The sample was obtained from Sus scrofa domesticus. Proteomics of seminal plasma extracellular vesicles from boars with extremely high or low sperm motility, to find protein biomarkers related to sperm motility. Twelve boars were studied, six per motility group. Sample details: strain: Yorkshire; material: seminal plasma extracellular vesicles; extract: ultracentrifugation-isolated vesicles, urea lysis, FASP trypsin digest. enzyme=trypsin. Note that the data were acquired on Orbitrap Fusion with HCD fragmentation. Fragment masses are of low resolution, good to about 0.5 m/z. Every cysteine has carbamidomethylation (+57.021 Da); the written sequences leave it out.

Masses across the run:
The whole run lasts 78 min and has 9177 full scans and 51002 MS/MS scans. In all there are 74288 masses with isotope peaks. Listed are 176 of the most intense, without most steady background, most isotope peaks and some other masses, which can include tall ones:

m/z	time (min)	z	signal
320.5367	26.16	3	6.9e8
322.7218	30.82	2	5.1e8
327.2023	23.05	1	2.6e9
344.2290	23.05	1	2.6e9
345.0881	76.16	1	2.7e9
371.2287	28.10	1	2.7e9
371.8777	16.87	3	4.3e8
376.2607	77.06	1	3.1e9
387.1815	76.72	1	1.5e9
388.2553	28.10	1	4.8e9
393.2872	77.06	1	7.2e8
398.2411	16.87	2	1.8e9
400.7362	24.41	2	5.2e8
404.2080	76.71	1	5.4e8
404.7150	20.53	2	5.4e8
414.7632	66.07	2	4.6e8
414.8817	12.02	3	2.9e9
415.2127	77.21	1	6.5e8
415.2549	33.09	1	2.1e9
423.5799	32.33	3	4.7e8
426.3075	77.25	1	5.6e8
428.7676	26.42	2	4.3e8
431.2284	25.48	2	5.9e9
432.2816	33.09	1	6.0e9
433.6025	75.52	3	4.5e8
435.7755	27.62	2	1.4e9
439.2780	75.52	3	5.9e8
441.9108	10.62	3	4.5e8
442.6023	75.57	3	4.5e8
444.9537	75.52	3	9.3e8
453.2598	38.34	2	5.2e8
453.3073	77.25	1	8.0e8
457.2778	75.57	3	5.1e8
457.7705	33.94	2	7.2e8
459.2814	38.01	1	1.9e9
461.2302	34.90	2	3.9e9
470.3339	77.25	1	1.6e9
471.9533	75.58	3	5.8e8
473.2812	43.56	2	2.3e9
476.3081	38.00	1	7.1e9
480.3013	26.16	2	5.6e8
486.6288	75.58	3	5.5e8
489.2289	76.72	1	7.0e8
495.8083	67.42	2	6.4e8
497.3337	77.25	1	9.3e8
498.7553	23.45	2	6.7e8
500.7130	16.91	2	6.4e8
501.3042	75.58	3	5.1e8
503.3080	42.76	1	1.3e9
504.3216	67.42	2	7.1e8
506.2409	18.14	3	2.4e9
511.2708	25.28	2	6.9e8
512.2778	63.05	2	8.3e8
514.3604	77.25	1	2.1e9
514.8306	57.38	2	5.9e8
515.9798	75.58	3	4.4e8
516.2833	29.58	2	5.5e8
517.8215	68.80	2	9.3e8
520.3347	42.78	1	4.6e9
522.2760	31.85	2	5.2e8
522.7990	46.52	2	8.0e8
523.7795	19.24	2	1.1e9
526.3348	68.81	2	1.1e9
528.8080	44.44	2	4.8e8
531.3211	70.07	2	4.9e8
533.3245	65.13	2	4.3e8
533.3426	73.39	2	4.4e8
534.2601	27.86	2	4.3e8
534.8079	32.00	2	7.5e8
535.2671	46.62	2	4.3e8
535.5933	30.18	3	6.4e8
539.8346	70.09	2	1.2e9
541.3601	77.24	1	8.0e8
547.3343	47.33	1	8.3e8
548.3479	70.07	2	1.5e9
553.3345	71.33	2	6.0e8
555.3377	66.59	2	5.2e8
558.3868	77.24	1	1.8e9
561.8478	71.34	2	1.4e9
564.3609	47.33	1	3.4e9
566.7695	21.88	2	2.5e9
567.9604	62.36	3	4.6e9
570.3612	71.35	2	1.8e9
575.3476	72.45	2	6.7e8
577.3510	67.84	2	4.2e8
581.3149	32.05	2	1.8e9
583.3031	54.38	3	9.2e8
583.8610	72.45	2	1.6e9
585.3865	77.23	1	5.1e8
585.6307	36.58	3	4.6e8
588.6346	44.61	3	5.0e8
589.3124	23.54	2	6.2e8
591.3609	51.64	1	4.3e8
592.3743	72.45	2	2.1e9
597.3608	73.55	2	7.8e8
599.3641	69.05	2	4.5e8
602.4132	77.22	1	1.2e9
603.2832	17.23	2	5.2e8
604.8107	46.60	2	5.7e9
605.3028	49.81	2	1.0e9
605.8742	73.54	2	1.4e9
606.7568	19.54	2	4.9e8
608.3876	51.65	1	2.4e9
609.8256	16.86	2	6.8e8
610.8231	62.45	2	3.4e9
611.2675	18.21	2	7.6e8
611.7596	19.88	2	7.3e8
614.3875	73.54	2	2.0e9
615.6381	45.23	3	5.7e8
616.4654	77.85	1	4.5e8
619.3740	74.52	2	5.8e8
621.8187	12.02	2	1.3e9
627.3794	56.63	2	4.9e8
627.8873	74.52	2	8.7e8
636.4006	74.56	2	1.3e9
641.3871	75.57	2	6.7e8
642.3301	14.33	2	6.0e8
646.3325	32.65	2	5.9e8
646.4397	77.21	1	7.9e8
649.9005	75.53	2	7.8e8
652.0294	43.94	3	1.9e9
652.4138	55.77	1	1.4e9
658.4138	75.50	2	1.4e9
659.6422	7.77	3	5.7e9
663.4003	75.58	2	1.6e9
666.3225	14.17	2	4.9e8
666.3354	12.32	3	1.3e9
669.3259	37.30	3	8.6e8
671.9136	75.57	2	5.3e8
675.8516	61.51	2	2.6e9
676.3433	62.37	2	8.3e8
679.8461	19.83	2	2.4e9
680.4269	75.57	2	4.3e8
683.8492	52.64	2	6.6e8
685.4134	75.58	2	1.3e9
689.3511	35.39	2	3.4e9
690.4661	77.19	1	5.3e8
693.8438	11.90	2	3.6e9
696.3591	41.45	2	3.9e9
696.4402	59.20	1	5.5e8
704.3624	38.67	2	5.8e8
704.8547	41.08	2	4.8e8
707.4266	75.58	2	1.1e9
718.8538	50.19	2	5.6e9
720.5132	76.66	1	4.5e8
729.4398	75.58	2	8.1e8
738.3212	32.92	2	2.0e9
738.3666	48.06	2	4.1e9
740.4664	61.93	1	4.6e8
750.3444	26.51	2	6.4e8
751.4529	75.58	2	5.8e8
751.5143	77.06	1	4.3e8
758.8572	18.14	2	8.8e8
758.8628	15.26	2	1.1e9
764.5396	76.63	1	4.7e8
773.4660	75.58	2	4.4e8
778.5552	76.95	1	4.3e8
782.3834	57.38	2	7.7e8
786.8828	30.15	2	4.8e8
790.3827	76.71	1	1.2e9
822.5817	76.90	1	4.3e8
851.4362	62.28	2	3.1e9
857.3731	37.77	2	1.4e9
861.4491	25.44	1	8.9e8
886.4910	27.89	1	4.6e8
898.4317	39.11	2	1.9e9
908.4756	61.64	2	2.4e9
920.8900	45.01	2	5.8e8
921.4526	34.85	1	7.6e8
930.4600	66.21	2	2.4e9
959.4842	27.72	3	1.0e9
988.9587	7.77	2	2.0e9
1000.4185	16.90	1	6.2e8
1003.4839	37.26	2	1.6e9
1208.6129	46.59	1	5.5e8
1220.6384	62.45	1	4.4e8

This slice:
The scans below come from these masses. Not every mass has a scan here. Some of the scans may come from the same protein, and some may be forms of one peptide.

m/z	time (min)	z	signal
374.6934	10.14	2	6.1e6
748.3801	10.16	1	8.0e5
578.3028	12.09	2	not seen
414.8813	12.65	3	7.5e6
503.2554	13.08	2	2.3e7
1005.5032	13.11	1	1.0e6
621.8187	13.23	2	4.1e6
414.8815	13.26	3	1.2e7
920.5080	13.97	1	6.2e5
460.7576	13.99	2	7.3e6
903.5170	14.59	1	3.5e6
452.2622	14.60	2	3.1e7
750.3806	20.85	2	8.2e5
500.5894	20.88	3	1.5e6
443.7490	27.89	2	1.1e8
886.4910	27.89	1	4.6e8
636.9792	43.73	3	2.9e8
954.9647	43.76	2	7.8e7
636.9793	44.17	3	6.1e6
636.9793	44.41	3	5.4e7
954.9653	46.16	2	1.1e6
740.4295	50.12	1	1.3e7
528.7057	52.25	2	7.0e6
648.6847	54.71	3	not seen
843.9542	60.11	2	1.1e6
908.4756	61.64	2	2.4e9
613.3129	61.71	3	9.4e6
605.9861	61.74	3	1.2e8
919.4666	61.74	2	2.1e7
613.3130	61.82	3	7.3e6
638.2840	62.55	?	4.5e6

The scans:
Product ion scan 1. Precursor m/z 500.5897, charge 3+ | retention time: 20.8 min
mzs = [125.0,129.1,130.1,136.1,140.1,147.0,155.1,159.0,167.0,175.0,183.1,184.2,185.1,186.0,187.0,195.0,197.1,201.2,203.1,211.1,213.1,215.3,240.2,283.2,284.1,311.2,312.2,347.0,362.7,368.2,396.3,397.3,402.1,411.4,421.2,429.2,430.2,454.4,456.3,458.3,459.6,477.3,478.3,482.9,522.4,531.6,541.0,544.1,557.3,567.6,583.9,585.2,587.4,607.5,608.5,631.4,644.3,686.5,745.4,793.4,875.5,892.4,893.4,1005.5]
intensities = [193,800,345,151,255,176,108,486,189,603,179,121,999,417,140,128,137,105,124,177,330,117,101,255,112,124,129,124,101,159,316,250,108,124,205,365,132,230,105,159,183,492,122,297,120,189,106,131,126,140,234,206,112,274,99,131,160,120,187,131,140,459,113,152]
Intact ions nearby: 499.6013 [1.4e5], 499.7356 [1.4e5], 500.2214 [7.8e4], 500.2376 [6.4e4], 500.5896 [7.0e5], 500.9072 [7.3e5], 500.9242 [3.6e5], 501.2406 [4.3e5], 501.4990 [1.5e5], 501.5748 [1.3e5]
Top hit: DPPGKIFNSDGPQK (99%)
From: Carbohydrate-binding protein AWN (P26776)
Marked peaks: 147.0 (y1); 429.2 (y4); 215.3 (y4^2); 544.1 (y5); 631.4 (y6); 745.4 (y7); 892.4 (y8); 1005.5 (y9); 567.6 (y10^2); 644.3 (y12^2); 213.1 (b2); 129.1 (y1-H2O); 195.0 (b2-H2O); 477.3 (b5-H2O); 185.1 (a2); 430.2 (y4 isotope); 478.3 (b5-H2O isotope); 893.4 (y8 isotope)

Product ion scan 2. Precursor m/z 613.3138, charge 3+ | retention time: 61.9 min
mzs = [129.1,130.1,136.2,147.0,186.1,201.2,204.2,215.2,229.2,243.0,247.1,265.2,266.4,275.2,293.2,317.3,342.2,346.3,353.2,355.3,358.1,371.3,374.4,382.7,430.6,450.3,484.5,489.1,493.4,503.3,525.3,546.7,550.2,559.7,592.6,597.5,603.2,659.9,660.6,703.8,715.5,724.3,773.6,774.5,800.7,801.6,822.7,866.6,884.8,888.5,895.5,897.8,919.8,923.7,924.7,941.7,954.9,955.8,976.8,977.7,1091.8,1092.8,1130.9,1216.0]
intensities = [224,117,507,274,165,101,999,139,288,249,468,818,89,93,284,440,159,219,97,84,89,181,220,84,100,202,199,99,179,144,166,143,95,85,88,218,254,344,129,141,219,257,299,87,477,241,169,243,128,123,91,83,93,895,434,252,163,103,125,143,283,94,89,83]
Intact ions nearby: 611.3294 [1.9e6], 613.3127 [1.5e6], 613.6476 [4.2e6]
Top hit: EYVELLDGPPGSEIIGK + a sodium ion in place of a proton (+21.982 Da) (site open) (90%)
From: Carbohydrate-binding protein AWN (P26776)
Marked peaks: 147.0 (y1); 204.2 (y2); 317.3 (y3); 430.6 (y4); 800.7 (y8); 897.8 (y9); 1091.8 (y11); 546.7 (y11^2); 603.2 (y12^2); 724.3 (y14^2); 773.6 (y15^2); 293.2 (b2); 941.7 (b8); 129.1 (y1-H2O); 186.1 (y2-H2O); 275.2 (b2-H2O); 503.3 (b4-H2O); 265.2 (a2); 493.4 (a4); 374.4 (b3-H2O or b6^2); 136.2 (immonium Y); 801.6 (y8 isotope); 1092.8 (y11 isotope)

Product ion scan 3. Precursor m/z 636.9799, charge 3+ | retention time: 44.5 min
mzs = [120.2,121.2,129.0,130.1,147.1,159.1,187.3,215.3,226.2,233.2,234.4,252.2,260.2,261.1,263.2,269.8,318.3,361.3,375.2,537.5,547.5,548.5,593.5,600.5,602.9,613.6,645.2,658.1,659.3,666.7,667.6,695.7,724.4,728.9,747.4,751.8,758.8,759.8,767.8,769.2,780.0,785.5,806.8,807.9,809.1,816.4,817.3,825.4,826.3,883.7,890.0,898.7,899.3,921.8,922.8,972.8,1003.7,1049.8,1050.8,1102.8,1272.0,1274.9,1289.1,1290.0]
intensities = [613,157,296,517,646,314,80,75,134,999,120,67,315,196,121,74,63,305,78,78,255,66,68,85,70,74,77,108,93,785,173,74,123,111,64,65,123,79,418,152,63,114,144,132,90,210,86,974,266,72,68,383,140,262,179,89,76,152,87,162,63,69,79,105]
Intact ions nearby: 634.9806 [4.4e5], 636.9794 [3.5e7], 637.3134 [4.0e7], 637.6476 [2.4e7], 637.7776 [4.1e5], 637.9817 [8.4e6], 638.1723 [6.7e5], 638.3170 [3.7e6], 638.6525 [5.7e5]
Top hit: IFNSDGPQ(+0.98)KDCVWTIK (60%)
From: Carbohydrate-binding protein AWN (P26776), if the peptide is right
Marked peaks: 147.1 (y1); 260.2 (y2); 361.3 (y3); 547.5 (y4); 806.8 (y6); 921.8 (y7); 1049.8 (y8); 666.7 (y11^2); 724.4 (y12^2); 767.8 (y13^2); 898.7 (y15^2); 375.2 (b3); 658.1 (y11-H2O^2); 233.2 (a2); 120.2 (immonium F); 159.1 (immonium W); 548.5 (y4 isotope); 922.8 (y7 isotope); 1050.8 (y8 isotope)

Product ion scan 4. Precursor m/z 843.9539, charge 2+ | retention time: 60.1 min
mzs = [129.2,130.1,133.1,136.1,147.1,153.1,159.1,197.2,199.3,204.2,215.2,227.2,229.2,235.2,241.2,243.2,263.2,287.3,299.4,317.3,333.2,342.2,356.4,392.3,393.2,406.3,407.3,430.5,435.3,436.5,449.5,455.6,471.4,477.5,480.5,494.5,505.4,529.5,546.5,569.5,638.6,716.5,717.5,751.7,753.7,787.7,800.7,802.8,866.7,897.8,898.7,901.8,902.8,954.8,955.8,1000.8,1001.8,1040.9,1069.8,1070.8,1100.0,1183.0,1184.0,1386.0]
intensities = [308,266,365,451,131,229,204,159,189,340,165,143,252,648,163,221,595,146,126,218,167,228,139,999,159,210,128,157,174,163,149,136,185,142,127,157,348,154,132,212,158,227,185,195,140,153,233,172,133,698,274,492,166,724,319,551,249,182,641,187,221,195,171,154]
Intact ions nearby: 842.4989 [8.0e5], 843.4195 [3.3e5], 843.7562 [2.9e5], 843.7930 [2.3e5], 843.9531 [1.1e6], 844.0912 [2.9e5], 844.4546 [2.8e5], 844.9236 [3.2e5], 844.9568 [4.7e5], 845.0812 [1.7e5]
Against scan 2, the neutral mass is about 151.03 Da lighter. Recurring here: scan 2's y1, y2, y3, y4, y8 and y9.
Top hit: YVELLDGPPGSEIIGK (99%)
From: Carbohydrate-binding protein AWN (P26776)
Marked peaks: 147.1 (y1); 204.2 (y2); 317.3 (y3); 430.5 (y4); 800.7 (y8); 897.8 (y9); 449.5 (y9^2); 954.8 (y10); 1069.8 (y11); 1183.0 (y12); 263.2 (b2); 392.3 (b3); 505.4 (b4); 129.2 (y1-H2O); 299.4 (y3-H2O); 235.2 (a2); 477.5 (a4); 393.2 (b3 isotope); 898.7 (y9 isotope); 955.8 (y10 isotope); 1070.8 (y11 isotope); 1184.0 (y12 isotope)

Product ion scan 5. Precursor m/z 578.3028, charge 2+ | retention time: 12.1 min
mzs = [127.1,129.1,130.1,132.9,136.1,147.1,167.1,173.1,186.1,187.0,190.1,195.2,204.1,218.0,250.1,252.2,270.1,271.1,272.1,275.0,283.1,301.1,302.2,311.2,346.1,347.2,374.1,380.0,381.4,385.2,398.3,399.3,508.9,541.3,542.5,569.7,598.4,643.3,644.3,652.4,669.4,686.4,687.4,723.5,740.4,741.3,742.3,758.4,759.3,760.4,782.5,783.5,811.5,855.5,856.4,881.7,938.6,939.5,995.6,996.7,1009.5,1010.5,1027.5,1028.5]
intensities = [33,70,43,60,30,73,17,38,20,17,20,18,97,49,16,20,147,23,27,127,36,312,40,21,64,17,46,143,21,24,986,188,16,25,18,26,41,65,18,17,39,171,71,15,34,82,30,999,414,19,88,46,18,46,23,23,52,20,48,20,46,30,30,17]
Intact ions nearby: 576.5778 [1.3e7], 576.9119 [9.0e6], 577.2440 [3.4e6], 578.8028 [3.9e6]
Top hit: CGGVLRDPPGK (99%)
From: Carbohydrate-binding protein AWN (P26776)
Marked peaks: 147.1 (y1); 204.1 (y2); 301.1 (y3); 398.3 (y4); 669.4 (y6); 782.5 (y7); 938.6 (y9); 995.6 (y10); 218.0 (b2); 275.0 (b3); 374.1 (b4); 643.3 (b6); 758.4 (b7); 380.0 (b7^2); 855.5 (b8); 1009.5 (b10); 129.1 (y1-H2O); 186.1 (y2-H2O); 283.1 (y3-H2O); 740.4 (b7-H2O); 741.3 (b7-NH3); 132.9 (a1); 190.1 (a2); 346.1 (a4); 399.3 (y4 isotope); 644.3 (b6 isotope); 742.3 (b7-NH3 isotope); 759.3 (b7 isotope); 783.5 (y7 isotope); 856.4 (b8 isotope); 939.5 (y9 isotope); 996.7 (y10 isotope); 1010.5 (b10 isotope)

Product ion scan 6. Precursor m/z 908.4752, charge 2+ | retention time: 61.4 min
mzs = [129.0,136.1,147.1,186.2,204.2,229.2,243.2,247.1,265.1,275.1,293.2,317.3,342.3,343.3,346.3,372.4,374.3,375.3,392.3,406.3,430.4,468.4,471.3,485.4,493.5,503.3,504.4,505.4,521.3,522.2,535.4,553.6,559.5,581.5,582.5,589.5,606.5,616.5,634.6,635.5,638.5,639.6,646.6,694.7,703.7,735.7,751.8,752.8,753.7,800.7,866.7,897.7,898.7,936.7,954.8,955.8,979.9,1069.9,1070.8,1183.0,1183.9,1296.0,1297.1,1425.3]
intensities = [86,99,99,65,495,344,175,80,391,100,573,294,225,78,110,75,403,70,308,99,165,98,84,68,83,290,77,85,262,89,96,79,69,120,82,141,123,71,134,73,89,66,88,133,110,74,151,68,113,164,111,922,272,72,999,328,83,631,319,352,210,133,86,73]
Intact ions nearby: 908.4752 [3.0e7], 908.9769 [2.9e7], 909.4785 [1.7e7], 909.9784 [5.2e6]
Against scan 2, this peptide measures about 21.98 Da lighter. Recurring here: scan 2's b2, y1, y2, y3, y4, y8 and y9. Shifted by that mass, divided by the ion's charge: that scan's y11 to 1069.9, y11^2 to 535.4.
Top hit: EYVELLDGPPGSEIIGK (99%)
From: Carbohydrate-binding protein AWN (P26776)
Marked peaks: 147.1 (y1); 204.2 (y2); 317.3 (y3); 430.4 (y4); 559.5 (y5); 646.6 (y6); 703.7 (y7); 800.7 (y8); 897.7 (y9); 954.8 (y10); 1069.9 (y11); 535.4 (y11^2); 1183.0 (y12); 1296.0 (y13); 293.2 (b2); 392.3 (b3); 521.3 (b4); 634.6 (b5); 186.2 (y2-H2O); 936.7 (y10-H2O); 753.7 (y15-H2O^2); 275.1 (b2-H2O); 374.3 (b3-H2O); 503.3 (b4-H2O); 616.5 (b5-H2O); 265.1 (a2); 493.5 (a4); 606.5 (a5); 136.1 (immonium Y); 375.3 (b3-H2O isotope); 504.4 (b4-H2O isotope); 522.2 (b4 isotope); 635.5 (b5 isotope); 898.7 (y9 isotope); 955.8 (y10 isotope); 1070.8 (y11 isotope); 1183.9 (y12 isotope); 1297.1 (y13 isotope)

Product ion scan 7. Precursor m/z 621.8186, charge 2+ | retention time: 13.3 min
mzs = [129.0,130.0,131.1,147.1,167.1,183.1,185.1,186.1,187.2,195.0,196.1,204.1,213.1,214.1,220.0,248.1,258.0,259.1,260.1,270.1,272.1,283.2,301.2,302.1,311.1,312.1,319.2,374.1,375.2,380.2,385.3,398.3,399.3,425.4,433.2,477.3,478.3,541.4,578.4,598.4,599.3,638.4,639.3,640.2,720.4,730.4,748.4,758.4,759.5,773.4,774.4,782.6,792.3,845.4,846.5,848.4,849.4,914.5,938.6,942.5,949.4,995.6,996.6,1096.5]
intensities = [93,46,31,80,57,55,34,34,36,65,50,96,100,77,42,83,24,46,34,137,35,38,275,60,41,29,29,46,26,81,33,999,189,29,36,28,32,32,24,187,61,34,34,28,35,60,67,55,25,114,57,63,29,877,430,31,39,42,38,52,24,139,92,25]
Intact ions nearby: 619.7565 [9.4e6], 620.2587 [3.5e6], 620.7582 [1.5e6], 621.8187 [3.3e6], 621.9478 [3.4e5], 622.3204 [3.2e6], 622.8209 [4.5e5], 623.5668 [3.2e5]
Compared with scan 5, this peptide measures about 87.03 Da heavier. The peaks in common include scan 5's y1, y2, y3, y4, y7, y9 and y10. Shifted by that mass: that scan's b6 to 730.4 (b7 here), b7 to 845.4 (b8 here), b8 to 942.5 (b9 here), b10 to 1096.5 (b11 here).
Top hit: SCGGVLRDPPGK (99%)
From: Carbohydrate-binding protein AWN (P26776)
Marked peaks: 147.1 (y1); 204.1 (y2); 301.2 (y3); 398.3 (y4); 782.6 (y7); 938.6 (y9); 995.6 (y10); 578.4 (y11^2); 248.1 (b2); 730.4 (b7); 845.4 (b8); 942.5 (b9); 1096.5 (b11); 129.0 (y1-H2O); 186.1 (y2-H2O); 187.2 (y2-NH3); 283.2 (y3-H2O); 380.2 (y4-H2O); 220.0 (a2); 433.2 (a5); 914.5 (a9); 399.3 (y4 isotope); 846.5 (b8 isotope); 996.6 (y10 isotope)

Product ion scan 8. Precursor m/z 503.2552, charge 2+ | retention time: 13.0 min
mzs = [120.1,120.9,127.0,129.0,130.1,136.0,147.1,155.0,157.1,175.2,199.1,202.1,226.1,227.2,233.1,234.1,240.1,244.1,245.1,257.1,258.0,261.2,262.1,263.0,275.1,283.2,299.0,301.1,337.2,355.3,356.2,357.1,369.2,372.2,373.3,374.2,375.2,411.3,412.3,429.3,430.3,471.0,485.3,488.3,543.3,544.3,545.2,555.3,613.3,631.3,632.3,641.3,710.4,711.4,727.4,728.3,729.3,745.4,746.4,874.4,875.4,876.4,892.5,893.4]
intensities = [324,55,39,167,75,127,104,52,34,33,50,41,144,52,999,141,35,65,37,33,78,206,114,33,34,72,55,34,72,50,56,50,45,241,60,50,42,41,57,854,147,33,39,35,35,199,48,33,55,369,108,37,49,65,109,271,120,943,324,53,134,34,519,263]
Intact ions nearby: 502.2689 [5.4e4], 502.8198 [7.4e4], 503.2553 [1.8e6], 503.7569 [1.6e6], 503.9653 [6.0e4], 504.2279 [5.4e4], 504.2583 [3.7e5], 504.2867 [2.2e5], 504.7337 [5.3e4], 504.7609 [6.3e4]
Against scan 1, the neutral mass is about 494.25 Da lighter. Recurring here: that scan's y1, y4, y5, y6, y7 and y8.
Top hit: IFNSDGPQK (99%)
From: Carbohydrate-binding protein AWN (P26776)
Marked peaks: 147.1 (y1); 275.1 (y2); 372.2 (y3); 429.3 (y4); 544.3 (y5); 631.3 (y6); 745.4 (y7); 892.5 (y8); 261.2 (b2); 375.2 (b3); 129.0 (y1-H2O); 257.1 (y2-H2O); 355.3 (y3-NH3); 411.3 (y4-H2O); 613.3 (y6-H2O); 727.4 (y7-H2O); 728.3 (y7-NH3); 874.4 (y8-H2O); 875.4 (y8-NH3); 233.1 (a2); 120.1 (immonium F); 430.3 (y4 isotope); 545.2 (y5 isotope); 632.3 (y6 isotope); 729.3 (y7-NH3 isotope); 746.4 (y7 isotope); 876.4 (y8-NH3 isotope); 893.4 (y8 isotope)

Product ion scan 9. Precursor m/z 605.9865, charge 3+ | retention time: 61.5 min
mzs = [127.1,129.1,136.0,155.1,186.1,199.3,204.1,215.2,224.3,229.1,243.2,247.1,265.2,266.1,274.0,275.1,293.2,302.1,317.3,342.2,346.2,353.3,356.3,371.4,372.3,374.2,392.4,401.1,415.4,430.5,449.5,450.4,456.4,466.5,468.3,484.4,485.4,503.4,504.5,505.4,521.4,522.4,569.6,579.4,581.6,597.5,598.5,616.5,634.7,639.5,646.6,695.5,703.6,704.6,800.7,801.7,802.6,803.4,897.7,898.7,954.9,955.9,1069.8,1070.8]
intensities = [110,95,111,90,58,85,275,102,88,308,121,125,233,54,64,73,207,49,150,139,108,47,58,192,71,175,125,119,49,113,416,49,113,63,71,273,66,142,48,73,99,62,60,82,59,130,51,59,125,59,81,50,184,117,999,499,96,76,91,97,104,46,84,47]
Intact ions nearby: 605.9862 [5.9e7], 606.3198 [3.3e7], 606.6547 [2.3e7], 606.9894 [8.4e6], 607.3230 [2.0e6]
Same neutral mass as scan 6, in a different charge state and at about the same time. Shared peaks include that scan's y3, y4, y6, y7, y8, y9, y10 and y11.
Top hit: EYVELLDGPPGSEIIGK (99%)
From: Carbohydrate-binding protein AWN (P26776)
Marked peaks: 204.1 (y2); 317.3 (y3); 430.5 (y4); 646.6 (y6); 703.6 (y7); 800.7 (y8); 401.1 (y8^2); 897.7 (y9); 449.5 (y9^2); 954.9 (y10); 1069.8 (y11); 293.2 (b2); 392.4 (b3); 521.4 (b4); 634.7 (b5); 639.5 (y13-H2O^2); 503.4 (b4-H2O); 616.5 (b5-H2O); 265.2 (a2); 136.0 (immonium Y); 504.5 (b4-H2O isotope); 801.7 (y8 isotope); 955.9 (y10 isotope); 1070.8 (y11 isotope)

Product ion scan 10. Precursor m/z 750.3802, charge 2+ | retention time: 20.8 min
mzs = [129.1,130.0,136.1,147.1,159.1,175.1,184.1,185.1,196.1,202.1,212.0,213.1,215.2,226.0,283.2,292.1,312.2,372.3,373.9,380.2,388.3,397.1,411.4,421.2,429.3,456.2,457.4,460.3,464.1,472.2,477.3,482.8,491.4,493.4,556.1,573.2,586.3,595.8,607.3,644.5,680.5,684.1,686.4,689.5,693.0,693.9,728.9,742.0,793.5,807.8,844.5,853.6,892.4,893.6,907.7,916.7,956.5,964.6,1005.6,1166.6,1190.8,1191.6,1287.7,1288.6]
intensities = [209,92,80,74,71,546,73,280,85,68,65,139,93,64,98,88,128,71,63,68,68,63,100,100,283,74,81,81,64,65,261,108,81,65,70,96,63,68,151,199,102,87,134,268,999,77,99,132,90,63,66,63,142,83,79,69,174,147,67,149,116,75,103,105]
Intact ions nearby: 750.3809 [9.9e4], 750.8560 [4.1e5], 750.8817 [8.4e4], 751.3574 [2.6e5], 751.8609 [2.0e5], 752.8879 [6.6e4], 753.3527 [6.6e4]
Same neutral mass as scan 1, in a different charge state and at about the same time. Shared peaks include scan 1's b2, y1, y4, y8, y9 and y12^2.
Top hit: DPPGKIFNSDGPQK (99%)
From: Carbohydrate-binding protein AWN (P26776)
Marked peaks: 147.1 (y1); 372.3 (y3); 429.3 (y4); 892.4 (y8); 1005.6 (y9); 1190.8 (y11); 595.8 (y11^2); 1287.7 (y12); 644.5 (y12^2); 693.0 (y13^2); 213.1 (b2); 956.5 (b9); 684.1 (y13-H2O^2); 292.1 (b3-H2O); 477.3 (b5-H2O); 185.1 (a2); 893.6 (y8 isotope); 1191.6 (y11 isotope)

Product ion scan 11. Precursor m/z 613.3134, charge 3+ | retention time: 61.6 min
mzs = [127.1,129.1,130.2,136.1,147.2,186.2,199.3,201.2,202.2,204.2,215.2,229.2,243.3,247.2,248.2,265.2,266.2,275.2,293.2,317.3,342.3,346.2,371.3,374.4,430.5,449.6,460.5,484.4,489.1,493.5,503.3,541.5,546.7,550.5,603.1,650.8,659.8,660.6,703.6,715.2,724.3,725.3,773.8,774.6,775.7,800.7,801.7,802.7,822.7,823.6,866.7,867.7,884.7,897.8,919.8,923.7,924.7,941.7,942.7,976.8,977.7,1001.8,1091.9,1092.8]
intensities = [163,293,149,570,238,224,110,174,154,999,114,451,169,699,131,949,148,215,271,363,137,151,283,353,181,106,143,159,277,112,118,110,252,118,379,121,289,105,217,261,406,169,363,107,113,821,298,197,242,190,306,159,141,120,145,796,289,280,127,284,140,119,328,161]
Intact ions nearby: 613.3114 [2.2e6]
Same precursor as scan 2 and at about the same time. Shared peaks include scan 2's y4, y8, y9, y11, y11^2, y12^2, y14^2 and y15^2.
Top hit: EYVELLDGPPGSEIIGK, carrying a sodium ion in place of a proton (+21.982 Da) at an undetermined site (90%)
From: Carbohydrate-binding protein AWN (P26776)
Marked peaks: 147.2 (y1); 204.2 (y2); 317.3 (y3); 430.5 (y4); 703.6 (y7); 800.7 (y8); 897.8 (y9); 449.6 (y9^2); 1091.9 (y11); 546.7 (y11^2); 603.1 (y12^2); 659.8 (y13^2); 724.3 (y14^2); 773.8 (y15^2); 293.2 (b2); 884.7 (b7); 941.7 (b8); 541.5 (y5-H2O); 275.2 (b2-H2O); 503.3 (b4-H2O); 265.2 (a2); 374.4 (b3-H2O or b6^2); 136.1 (immonium Y); 801.7 (y8 isotope); 942.7 (b8 isotope); 1092.8 (y11 isotope)

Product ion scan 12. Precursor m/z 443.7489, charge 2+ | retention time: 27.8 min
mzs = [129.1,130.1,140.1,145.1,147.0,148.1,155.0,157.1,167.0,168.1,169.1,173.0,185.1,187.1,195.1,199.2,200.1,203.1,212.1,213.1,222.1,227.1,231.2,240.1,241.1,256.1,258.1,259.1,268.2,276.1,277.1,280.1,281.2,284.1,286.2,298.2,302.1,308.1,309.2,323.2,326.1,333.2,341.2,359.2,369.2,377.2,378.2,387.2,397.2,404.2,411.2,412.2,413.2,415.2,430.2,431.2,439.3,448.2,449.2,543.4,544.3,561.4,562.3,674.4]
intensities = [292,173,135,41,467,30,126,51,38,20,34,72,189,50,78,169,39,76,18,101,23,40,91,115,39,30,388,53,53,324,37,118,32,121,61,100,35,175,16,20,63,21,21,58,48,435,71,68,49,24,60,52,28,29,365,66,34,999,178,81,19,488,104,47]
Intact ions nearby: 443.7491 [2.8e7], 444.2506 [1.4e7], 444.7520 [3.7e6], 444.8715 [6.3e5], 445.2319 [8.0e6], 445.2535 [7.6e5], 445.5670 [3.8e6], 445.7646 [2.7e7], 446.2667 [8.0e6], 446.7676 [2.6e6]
Top hit: (-17.03)-QTIIATEK (99%)
From: Carbohydrate-binding protein AWN (P26776)
Marked peaks: 147.0 (y1); 276.1 (y2); 377.2 (y3); 448.2 (y4); 561.4 (y5); 674.4 (y6); 213.1 (b2); 326.1 (b3); 439.3 (b4); 129.1 (y1-H2O); 258.1 (y2-H2O); 359.2 (y3-H2O); 543.4 (y5-H2O); 195.1 (b2-H2O); 308.1 (b3-H2O); 185.1 (a2); 298.2 (a3); 411.2 (a4); 378.2 (y3 isotope); 449.2 (y4 isotope); 562.3 (y5 isotope)

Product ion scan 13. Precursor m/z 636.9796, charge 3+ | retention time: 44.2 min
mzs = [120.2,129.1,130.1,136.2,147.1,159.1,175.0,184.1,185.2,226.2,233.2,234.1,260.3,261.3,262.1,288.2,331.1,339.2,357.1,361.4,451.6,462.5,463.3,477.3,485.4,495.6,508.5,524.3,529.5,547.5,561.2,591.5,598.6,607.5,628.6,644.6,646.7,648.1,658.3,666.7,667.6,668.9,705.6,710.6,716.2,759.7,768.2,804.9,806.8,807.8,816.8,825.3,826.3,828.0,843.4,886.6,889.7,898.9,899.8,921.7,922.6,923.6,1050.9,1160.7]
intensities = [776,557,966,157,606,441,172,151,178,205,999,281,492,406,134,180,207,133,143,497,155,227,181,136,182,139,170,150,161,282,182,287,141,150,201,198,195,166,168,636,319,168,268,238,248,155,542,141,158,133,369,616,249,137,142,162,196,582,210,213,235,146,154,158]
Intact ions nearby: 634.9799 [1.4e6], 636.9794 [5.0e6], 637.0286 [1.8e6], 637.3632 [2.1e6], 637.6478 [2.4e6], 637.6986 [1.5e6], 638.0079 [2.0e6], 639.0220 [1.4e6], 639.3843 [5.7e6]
Top hit: IFN(+0.98)SDGPQKDCVWTIK (65%) / IFNSDGPQ(+0.98)KDCVWTIK (30%)
The peaks do not settle the modification site.
From: Carbohydrate-binding protein AWN (P26776)
Marked peaks, taking the likeliest candidate: 147.1 (y1); 260.3 (y2); 361.4 (y3); 547.5 (y4); 646.7 (y5); 806.8 (y6); 921.7 (y7); 666.7 (y11^2); 463.3 (b4); 129.1 (y1-H2O); 529.5 (y4-H2O); 628.6 (y5-H2O); 561.2 (b5-NH3); 233.2 (a2); 825.3 (y14^2 or b14^2); 120.2 (immonium F); 159.1 (immonium W)

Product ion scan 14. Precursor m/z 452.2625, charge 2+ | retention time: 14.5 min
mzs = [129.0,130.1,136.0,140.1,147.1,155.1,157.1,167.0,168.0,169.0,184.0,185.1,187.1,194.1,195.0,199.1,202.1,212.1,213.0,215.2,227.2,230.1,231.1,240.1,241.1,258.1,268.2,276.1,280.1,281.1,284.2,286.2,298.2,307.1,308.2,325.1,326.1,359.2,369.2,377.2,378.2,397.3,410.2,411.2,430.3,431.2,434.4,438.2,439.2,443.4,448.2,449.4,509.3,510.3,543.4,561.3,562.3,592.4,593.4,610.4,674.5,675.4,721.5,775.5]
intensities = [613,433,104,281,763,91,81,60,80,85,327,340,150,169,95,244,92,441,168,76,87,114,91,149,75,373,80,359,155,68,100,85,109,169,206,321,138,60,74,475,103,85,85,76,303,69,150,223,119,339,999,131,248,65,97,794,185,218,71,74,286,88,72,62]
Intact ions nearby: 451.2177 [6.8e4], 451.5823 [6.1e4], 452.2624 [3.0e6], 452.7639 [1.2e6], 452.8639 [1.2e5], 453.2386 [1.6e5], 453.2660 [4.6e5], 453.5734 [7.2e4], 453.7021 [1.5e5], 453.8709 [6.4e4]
Against scan 12, the neutral mass is about 17.03 Da heavier. The peaks in common include scan 12's y1, y2, y3, y4, y5 and y6. Shifted by that mass: that scan's b2 to 230.1.
Top hit: QTIIATEK (99%)
From: Carbohydrate-binding protein AWN (P26776)
Marked peaks: 147.1 (y1); 276.1 (y2); 377.2 (y3); 448.2 (y4); 561.3 (y5); 674.5 (y6); 775.5 (y7); 230.1 (b2); 129.0 (y1-H2O); 359.2 (y3-H2O); 212.1 (b2-H2O); 325.1 (b3-H2O); 438.2 (b4-H2O); 509.3 (b5-H2O); 610.4 (b6-H2O); 202.1 (a2); 443.4 (p-H2O^2); 378.2 (y3 isotope); 449.4 (y4 isotope); 562.3 (y5 isotope); 675.4 (y6 isotope)

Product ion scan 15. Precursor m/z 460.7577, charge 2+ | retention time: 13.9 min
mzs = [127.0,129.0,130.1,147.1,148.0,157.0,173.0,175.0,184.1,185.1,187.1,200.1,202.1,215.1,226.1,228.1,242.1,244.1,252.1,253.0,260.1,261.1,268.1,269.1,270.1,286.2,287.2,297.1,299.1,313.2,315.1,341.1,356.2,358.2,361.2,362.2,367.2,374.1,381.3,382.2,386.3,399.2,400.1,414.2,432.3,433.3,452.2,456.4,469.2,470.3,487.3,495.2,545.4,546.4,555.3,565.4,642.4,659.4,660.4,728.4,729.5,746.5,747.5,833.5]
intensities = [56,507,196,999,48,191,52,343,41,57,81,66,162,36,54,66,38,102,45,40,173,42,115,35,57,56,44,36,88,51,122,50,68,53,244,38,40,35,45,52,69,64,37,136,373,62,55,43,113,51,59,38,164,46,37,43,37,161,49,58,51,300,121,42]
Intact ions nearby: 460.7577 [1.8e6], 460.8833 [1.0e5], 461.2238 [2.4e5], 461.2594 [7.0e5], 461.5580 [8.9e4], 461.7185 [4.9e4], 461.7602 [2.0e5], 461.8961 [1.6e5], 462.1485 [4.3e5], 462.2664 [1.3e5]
Top hit: SSSNIATIK (99%)
From: Carbohydrate-binding protein AWN (P26776)
Marked peaks: 260.1 (y2); 361.2 (y3); 432.3 (y4); 545.4 (y5); 659.4 (y6); 746.5 (y7); 833.5 (y8); 175.0 (b2); 129.0 (y1-H2O); 242.1 (y2-H2O); 414.2 (y4-H2O); 642.4 (y6-NH3); 728.4 (y7-H2O); 157.0 (b2-H2O); 244.1 (b3-H2O); 358.2 (b4-H2O); 147.1 (y1 or a2); 362.2 (y3 isotope); 433.3 (y4 isotope); 546.4 (y5 isotope); 660.4 (y6 isotope); 747.5 (y7 isotope)

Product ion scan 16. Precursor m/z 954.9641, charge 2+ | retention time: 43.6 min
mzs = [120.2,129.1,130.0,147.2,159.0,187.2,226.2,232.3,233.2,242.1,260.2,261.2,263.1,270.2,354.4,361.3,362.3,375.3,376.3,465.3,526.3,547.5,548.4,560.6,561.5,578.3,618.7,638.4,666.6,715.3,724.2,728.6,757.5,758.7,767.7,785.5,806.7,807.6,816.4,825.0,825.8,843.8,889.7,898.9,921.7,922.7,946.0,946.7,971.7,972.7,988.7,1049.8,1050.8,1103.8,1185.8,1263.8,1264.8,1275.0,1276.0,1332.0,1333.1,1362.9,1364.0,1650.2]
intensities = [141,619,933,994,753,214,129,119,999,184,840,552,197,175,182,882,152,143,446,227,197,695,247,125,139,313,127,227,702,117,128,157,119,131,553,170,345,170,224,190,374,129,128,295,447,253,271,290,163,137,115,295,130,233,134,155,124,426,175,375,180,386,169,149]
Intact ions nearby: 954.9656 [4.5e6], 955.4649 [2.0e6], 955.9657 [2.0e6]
Top hit: IFN(+0.98)SDGPQKDCVWTIK (95%)
From: Carbohydrate-binding protein AWN (P26776)
Marked peaks: 147.2 (y1); 260.2 (y2); 361.3 (y3); 547.5 (y4); 806.7 (y6); 921.7 (y7); 1049.8 (y8); 1275.0 (y10); 1332.0 (y11); 666.6 (y11^2); 724.2 (y12^2); 767.7 (y13^2); 825.0 (y14^2); 376.3 (b3); 578.3 (b5); 988.7 (b9); 1103.8 (b10); 1263.8 (b11); 1362.9 (b12); 825.8 (b14^2); 758.7 (y13-H2O^2); 889.7 (y15-H2O^2); 560.6 (b5-H2O); 561.5 (b5-NH3); 971.7 (b9-NH3); 233.2 (a2); 715.3 (b7-NH3 or y12-H2O^2); 946.0 (p-H2O^2); 120.2 (immonium F); 159.0 (immonium W); 362.3 (y3 isotope); 548.4 (y4 isotope); 807.6 (y6 isotope); 922.7 (y7 isotope); 1050.8 (y8 isotope); 1264.8 (b11 isotope); 1276.0 (y10 isotope); 1333.1 (y11 isotope); 1364.0 (b12 isotope)

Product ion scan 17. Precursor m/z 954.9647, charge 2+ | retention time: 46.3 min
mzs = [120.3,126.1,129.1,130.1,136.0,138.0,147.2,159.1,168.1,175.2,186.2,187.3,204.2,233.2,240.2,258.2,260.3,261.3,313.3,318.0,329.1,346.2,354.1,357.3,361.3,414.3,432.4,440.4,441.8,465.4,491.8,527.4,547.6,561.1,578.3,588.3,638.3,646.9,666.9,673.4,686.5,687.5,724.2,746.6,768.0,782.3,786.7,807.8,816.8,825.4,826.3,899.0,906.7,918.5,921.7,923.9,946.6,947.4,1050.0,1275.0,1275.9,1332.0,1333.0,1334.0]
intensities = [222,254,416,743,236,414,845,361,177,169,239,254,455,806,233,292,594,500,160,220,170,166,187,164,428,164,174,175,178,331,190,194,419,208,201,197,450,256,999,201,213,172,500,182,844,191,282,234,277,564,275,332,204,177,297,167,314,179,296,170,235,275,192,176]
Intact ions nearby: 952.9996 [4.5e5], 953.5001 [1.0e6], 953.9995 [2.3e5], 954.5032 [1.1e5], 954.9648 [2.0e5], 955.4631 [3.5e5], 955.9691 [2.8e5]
The same precursor as scan 16, but 3 min later. A modification may sit on another residue here, which would move the fragments between the two sites. Shared peaks include scan 16's y1, y2, y3, y4, y7, y11^2 and y13^2.
Top hit: IFNSDGPQ(+0.98)KDCVWTIK (80%) / IFN(+0.98)SDGPQKDCVWTIK (10%)
The peaks do not settle the modification site.
From: Carbohydrate-binding protein AWN (P26776)
Marked peaks, taking the likeliest candidate: 147.2 (y1); 260.3 (y2); 361.3 (y3); 547.6 (y4); 921.7 (y7); 1275.9 (y10); 638.3 (y10^2); 666.9 (y11^2); 768.0 (y13^2); 129.1 (y1-H2O); 357.3 (b3-H2O); 233.2 (a2); 825.4 (y14^2 or b14^2); 120.3 (immonium F); 159.1 (immonium W)

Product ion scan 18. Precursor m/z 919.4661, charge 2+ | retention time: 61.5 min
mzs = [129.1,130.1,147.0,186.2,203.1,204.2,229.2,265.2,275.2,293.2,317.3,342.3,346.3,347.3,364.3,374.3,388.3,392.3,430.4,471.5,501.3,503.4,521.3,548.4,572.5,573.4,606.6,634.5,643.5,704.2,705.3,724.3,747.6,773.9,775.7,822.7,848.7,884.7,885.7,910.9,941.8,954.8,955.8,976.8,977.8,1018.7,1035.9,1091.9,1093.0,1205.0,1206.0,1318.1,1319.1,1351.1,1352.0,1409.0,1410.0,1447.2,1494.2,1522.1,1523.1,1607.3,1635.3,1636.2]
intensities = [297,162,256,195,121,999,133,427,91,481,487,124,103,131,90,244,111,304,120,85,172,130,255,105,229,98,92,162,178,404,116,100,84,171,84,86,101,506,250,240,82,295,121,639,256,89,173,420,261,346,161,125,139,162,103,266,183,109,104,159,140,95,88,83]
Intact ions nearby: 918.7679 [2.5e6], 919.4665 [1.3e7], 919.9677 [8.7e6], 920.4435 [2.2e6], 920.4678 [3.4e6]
The same neutral mass as scan 11, in a different charge state and at about the same time. Shared peaks include scan 11's b2, b7, y1, y2, y3, y4, y11 and y14^2.
Top hit: EYVELLDGPPGSEIIGK with a sodium ion in place of a proton (+21.982 Da) (unlocalised) (90%)
From: Carbohydrate-binding protein AWN (P26776)
Marked peaks: 147.0 (y1); 204.2 (y2); 317.3 (y3); 430.4 (y4); 954.8 (y10); 1091.9 (y11); 1205.0 (y12); 1318.1 (y13); 724.3 (y14^2); 293.2 (b2); 392.3 (b3); 521.3 (b4); 634.5 (b5); 747.6 (b6); 884.7 (b7); 186.2 (y2-H2O); 275.2 (b2-H2O); 374.3 (b3-H2O); 503.4 (b4-H2O); 265.2 (a2); 364.3 (a3); 606.6 (a5); 910.9 (p-H2O^2); 885.7 (b7 isotope); 955.8 (y10 isotope); 1093.0 (y11 isotope); 1206.0 (y12 isotope)

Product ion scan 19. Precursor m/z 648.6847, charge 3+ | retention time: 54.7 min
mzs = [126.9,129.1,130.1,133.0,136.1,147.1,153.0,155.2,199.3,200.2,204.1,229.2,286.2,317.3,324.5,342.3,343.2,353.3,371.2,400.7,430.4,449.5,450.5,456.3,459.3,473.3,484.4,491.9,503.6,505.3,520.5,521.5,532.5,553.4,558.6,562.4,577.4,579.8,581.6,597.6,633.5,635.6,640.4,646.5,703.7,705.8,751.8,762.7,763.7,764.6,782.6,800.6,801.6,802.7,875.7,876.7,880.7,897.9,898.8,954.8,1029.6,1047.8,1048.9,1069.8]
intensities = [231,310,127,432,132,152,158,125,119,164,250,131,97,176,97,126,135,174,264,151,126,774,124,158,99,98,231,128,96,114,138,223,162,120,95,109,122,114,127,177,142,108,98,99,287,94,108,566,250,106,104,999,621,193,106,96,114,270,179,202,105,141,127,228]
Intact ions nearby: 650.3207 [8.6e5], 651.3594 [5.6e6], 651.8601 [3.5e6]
Relative to scan 9, the neutral mass is about 128.09 Da heavier. Recurring here: scan 9's y4, y6, y7, y8, y9, y9^2, y10 and y11. Moved by the same mass: scan 9's b3 to 520.5 (b4 here).
Top hit: KEYVELLDGPPGSEIIGK (99%)
From: Carbohydrate-binding protein AWN (P26776)
Marked peaks: 147.1 (y1); 317.3 (y3); 430.4 (y4); 646.5 (y6); 703.7 (y7); 800.6 (y8); 897.9 (y9); 449.5 (y9^2); 954.8 (y10); 1069.8 (y11); 520.5 (b4); 875.7 (b7); 1047.8 (b9); 782.6 (y8-H2O); 762.7 (b6 or y15^2); 136.1 (immonium Y); 801.6 (y8 isotope); 898.8 (y9 isotope)

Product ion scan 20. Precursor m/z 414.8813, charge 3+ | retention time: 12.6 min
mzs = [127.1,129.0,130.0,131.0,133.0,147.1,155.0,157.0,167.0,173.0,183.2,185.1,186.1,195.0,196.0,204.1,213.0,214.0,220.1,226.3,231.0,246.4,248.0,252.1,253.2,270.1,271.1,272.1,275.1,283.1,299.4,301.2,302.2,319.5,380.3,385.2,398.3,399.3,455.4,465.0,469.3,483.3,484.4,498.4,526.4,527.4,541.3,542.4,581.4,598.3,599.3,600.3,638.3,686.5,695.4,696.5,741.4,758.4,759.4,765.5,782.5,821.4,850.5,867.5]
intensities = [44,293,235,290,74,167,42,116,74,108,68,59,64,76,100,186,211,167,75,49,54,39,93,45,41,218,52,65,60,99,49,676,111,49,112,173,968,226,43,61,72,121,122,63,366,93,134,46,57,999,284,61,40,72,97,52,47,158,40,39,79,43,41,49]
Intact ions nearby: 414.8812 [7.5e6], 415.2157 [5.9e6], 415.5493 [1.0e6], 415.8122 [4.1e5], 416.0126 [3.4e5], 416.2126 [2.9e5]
Same neutral mass as scan 7, at another charge. Recurring here: scan 7's b2, y1, y2, y3, y4 and y7.
Top hit: SCGGVLRDPPGK (99%)
From: Carbohydrate-binding protein AWN (P26776)
Marked peaks: 147.1 (y1); 204.1 (y2); 301.2 (y3); 398.3 (y4); 782.5 (y7); 498.4 (y10^2); 248.0 (b2); 129.0 (y1-H2O); 283.1 (y3-H2O); 220.1 (a2); 399.3 (y4 isotope)

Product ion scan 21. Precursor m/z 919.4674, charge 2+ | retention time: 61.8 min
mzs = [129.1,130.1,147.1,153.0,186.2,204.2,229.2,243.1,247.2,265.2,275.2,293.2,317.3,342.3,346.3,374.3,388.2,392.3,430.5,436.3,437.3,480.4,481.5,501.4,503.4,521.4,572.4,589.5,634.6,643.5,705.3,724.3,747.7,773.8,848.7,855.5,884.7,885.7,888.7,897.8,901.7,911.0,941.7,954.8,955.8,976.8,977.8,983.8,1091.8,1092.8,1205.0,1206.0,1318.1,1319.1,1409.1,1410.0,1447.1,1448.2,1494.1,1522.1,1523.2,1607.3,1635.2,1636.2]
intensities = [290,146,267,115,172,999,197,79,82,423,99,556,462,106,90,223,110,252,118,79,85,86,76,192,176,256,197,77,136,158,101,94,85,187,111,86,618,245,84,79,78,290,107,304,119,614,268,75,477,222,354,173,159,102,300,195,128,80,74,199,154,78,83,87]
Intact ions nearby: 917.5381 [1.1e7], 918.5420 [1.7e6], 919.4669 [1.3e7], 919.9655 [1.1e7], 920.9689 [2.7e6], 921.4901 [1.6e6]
Same neutral mass as scan 2, at another charge and at about the same time. Shared peaks include that scan's y1, y2, y3, y4, y9, y11, y14^2 and y15^2.
Top hit: EYVELLDGPPGSEIIGK + a sodium ion in place of a proton (+21.982 Da) (site open) (90%)
From: Carbohydrate-binding protein AWN (P26776)
Marked peaks: 147.1 (y1); 204.2 (y2); 317.3 (y3); 430.5 (y4); 897.8 (y9); 954.8 (y10); 1091.8 (y11); 1205.0 (y12); 1318.1 (y13); 1447.1 (y14); 724.3 (y14^2); 773.8 (y15^2); 293.2 (b2); 392.3 (b3); 521.4 (b4); 634.6 (b5); 747.7 (b6); 884.7 (b7); 941.7 (b8); 1409.1 (b13); 1522.1 (b14); 1635.2 (b15); 275.2 (b2-H2O); 374.3 (b3-H2O); 503.4 (b4-H2O); 265.2 (a2); 1494.1 (a14); 885.7 (b7 isotope); 955.8 (y10 isotope); 1092.8 (y11 isotope); 1206.0 (y12 isotope); 1319.1 (y13 isotope); 1410.0 (b13 isotope); 1448.2 (y14 isotope); 1523.2 (b14 isotope); 1636.2 (b15 isotope)

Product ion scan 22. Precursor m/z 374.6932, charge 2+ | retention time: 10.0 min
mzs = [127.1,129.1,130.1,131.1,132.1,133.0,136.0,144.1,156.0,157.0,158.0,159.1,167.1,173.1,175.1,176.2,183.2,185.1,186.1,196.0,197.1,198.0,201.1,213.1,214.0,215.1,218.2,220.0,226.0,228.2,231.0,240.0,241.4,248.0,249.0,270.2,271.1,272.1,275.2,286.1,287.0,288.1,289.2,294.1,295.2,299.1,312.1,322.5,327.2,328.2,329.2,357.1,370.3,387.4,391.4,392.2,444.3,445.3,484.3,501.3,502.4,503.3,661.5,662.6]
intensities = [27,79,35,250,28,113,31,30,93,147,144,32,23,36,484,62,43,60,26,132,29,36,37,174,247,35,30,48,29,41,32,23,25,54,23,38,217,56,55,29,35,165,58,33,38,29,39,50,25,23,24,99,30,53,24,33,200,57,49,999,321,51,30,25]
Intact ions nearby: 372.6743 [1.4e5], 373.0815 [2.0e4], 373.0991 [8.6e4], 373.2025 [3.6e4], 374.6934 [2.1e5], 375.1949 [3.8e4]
Relative to scan 7, this peptide measures about 494.25 Da lighter. Shared peaks include that scan's b2. Moved by the same mass: scan 7's y7 to 288.1 (y2 here), y9 to 444.3 (y4 here), y10 to 501.3 (y5 here).
Top hit: SCGGVLR (98%)
From: Carbohydrate-binding protein AWN (P26776)
Marked peaks: 175.1 (y1); 288.1 (y2); 444.3 (y4); 501.3 (y5); 248.0 (b2); 157.0 (y1-H2O); 271.1 (y2-NH3); 484.3 (y5-NH3); 287.0 (b3-H2O); 220.0 (a2); 445.3 (y4 isotope); 502.4 (y5 isotope)

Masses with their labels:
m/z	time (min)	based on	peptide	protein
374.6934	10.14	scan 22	SCGGVLR	Carbohydrate-binding protein AWN (P26776)
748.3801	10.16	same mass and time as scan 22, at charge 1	SCGGVLR	Carbohydrate-binding protein AWN (P26776)
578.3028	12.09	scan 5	CGGVLRDPPGK	Carbohydrate-binding protein AWN (P26776)
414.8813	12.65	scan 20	SCGGVLRDPPGK	Carbohydrate-binding protein AWN (P26776)
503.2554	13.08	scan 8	IFNSDGPQK	Carbohydrate-binding protein AWN (P26776)
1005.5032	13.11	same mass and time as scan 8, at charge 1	IFNSDGPQK	Carbohydrate-binding protein AWN (P26776)
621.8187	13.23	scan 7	SCGGVLRDPPGK	Carbohydrate-binding protein AWN (P26776)
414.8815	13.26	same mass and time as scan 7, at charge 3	SCGGVLRDPPGK	Carbohydrate-binding protein AWN (P26776)
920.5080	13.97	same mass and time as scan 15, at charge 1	SSSNIATIK	Carbohydrate-binding protein AWN (P26776)
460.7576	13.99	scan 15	SSSNIATIK	Carbohydrate-binding protein AWN (P26776)
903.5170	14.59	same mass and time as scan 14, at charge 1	QTIIATEK	Carbohydrate-binding protein AWN (P26776)
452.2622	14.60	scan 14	QTIIATEK	Carbohydrate-binding protein AWN (P26776)
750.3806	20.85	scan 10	DPPGKIFNSDGPQK	Carbohydrate-binding protein AWN (P26776)
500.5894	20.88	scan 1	DPPGKIFNSDGPQK	Carbohydrate-binding protein AWN (P26776)
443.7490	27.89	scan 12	(-17.03)-QTIIATEK	Carbohydrate-binding protein AWN (P26776)
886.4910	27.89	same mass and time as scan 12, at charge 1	(-17.03)-QTIIATEK	Carbohydrate-binding protein AWN (P26776)
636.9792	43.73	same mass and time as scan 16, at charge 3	IFN(+0.98)SDGPQKDCVWTIK	Carbohydrate-binding protein AWN (P26776)
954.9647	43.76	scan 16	IFN(+0.98)SDGPQKDCVWTIK	Carbohydrate-binding protein AWN (P26776)
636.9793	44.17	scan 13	IFN(+0.98)SDGPQKDCVWTIK (site uncertain)	Carbohydrate-binding protein AWN (P26776)
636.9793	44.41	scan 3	IFNSDGPQ(+0.98)KDCVWTIK (uncertain)	Carbohydrate-binding protein AWN (P26776), if the peptide is right
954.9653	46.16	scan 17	IFNSDGPQ(+0.98)KDCVWTIK (site uncertain)	Carbohydrate-binding protein AWN (P26776)
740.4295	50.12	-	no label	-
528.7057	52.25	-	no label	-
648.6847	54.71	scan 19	KEYVELLDGPPGSEIIGK	Carbohydrate-binding protein AWN (P26776)
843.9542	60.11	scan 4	YVELLDGPPGSEIIGK	Carbohydrate-binding protein AWN (P26776)
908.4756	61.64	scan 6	EYVELLDGPPGSEIIGK	Carbohydrate-binding protein AWN (P26776)
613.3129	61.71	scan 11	EYVELLDGPPGSEIIGK and a sodium ion in place of a proton (+21.982 Da), position not fixed by the fragments	Carbohydrate-binding protein AWN (P26776)
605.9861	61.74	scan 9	EYVELLDGPPGSEIIGK	Carbohydrate-binding protein AWN (P26776)
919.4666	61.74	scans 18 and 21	EYVELLDGPPGSEIIGK, carrying a sodium ion in place of a proton (+21.982 Da) at an undetermined site	Carbohydrate-binding protein AWN (P26776)
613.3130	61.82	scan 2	EYVELLDGPPGSEIIGK, carrying a sodium ion in place of a proton (+21.982 Da) at an undetermined site	Carbohydrate-binding protein AWN (P26776)
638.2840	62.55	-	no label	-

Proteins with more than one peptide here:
- Scans 1, 2, 4, 5, 6, 7, 8, 9, 10, 11, 12, 13, 14, 15, 16, 17, 18, 19, 20, 21 and 22: 11 peptides of Carbohydrate-binding protein AWN (P26776). These scans cover residues 28-55, 75-92, 103-111 and 143-150 of its 153 residues. Scan 3 may belong here too.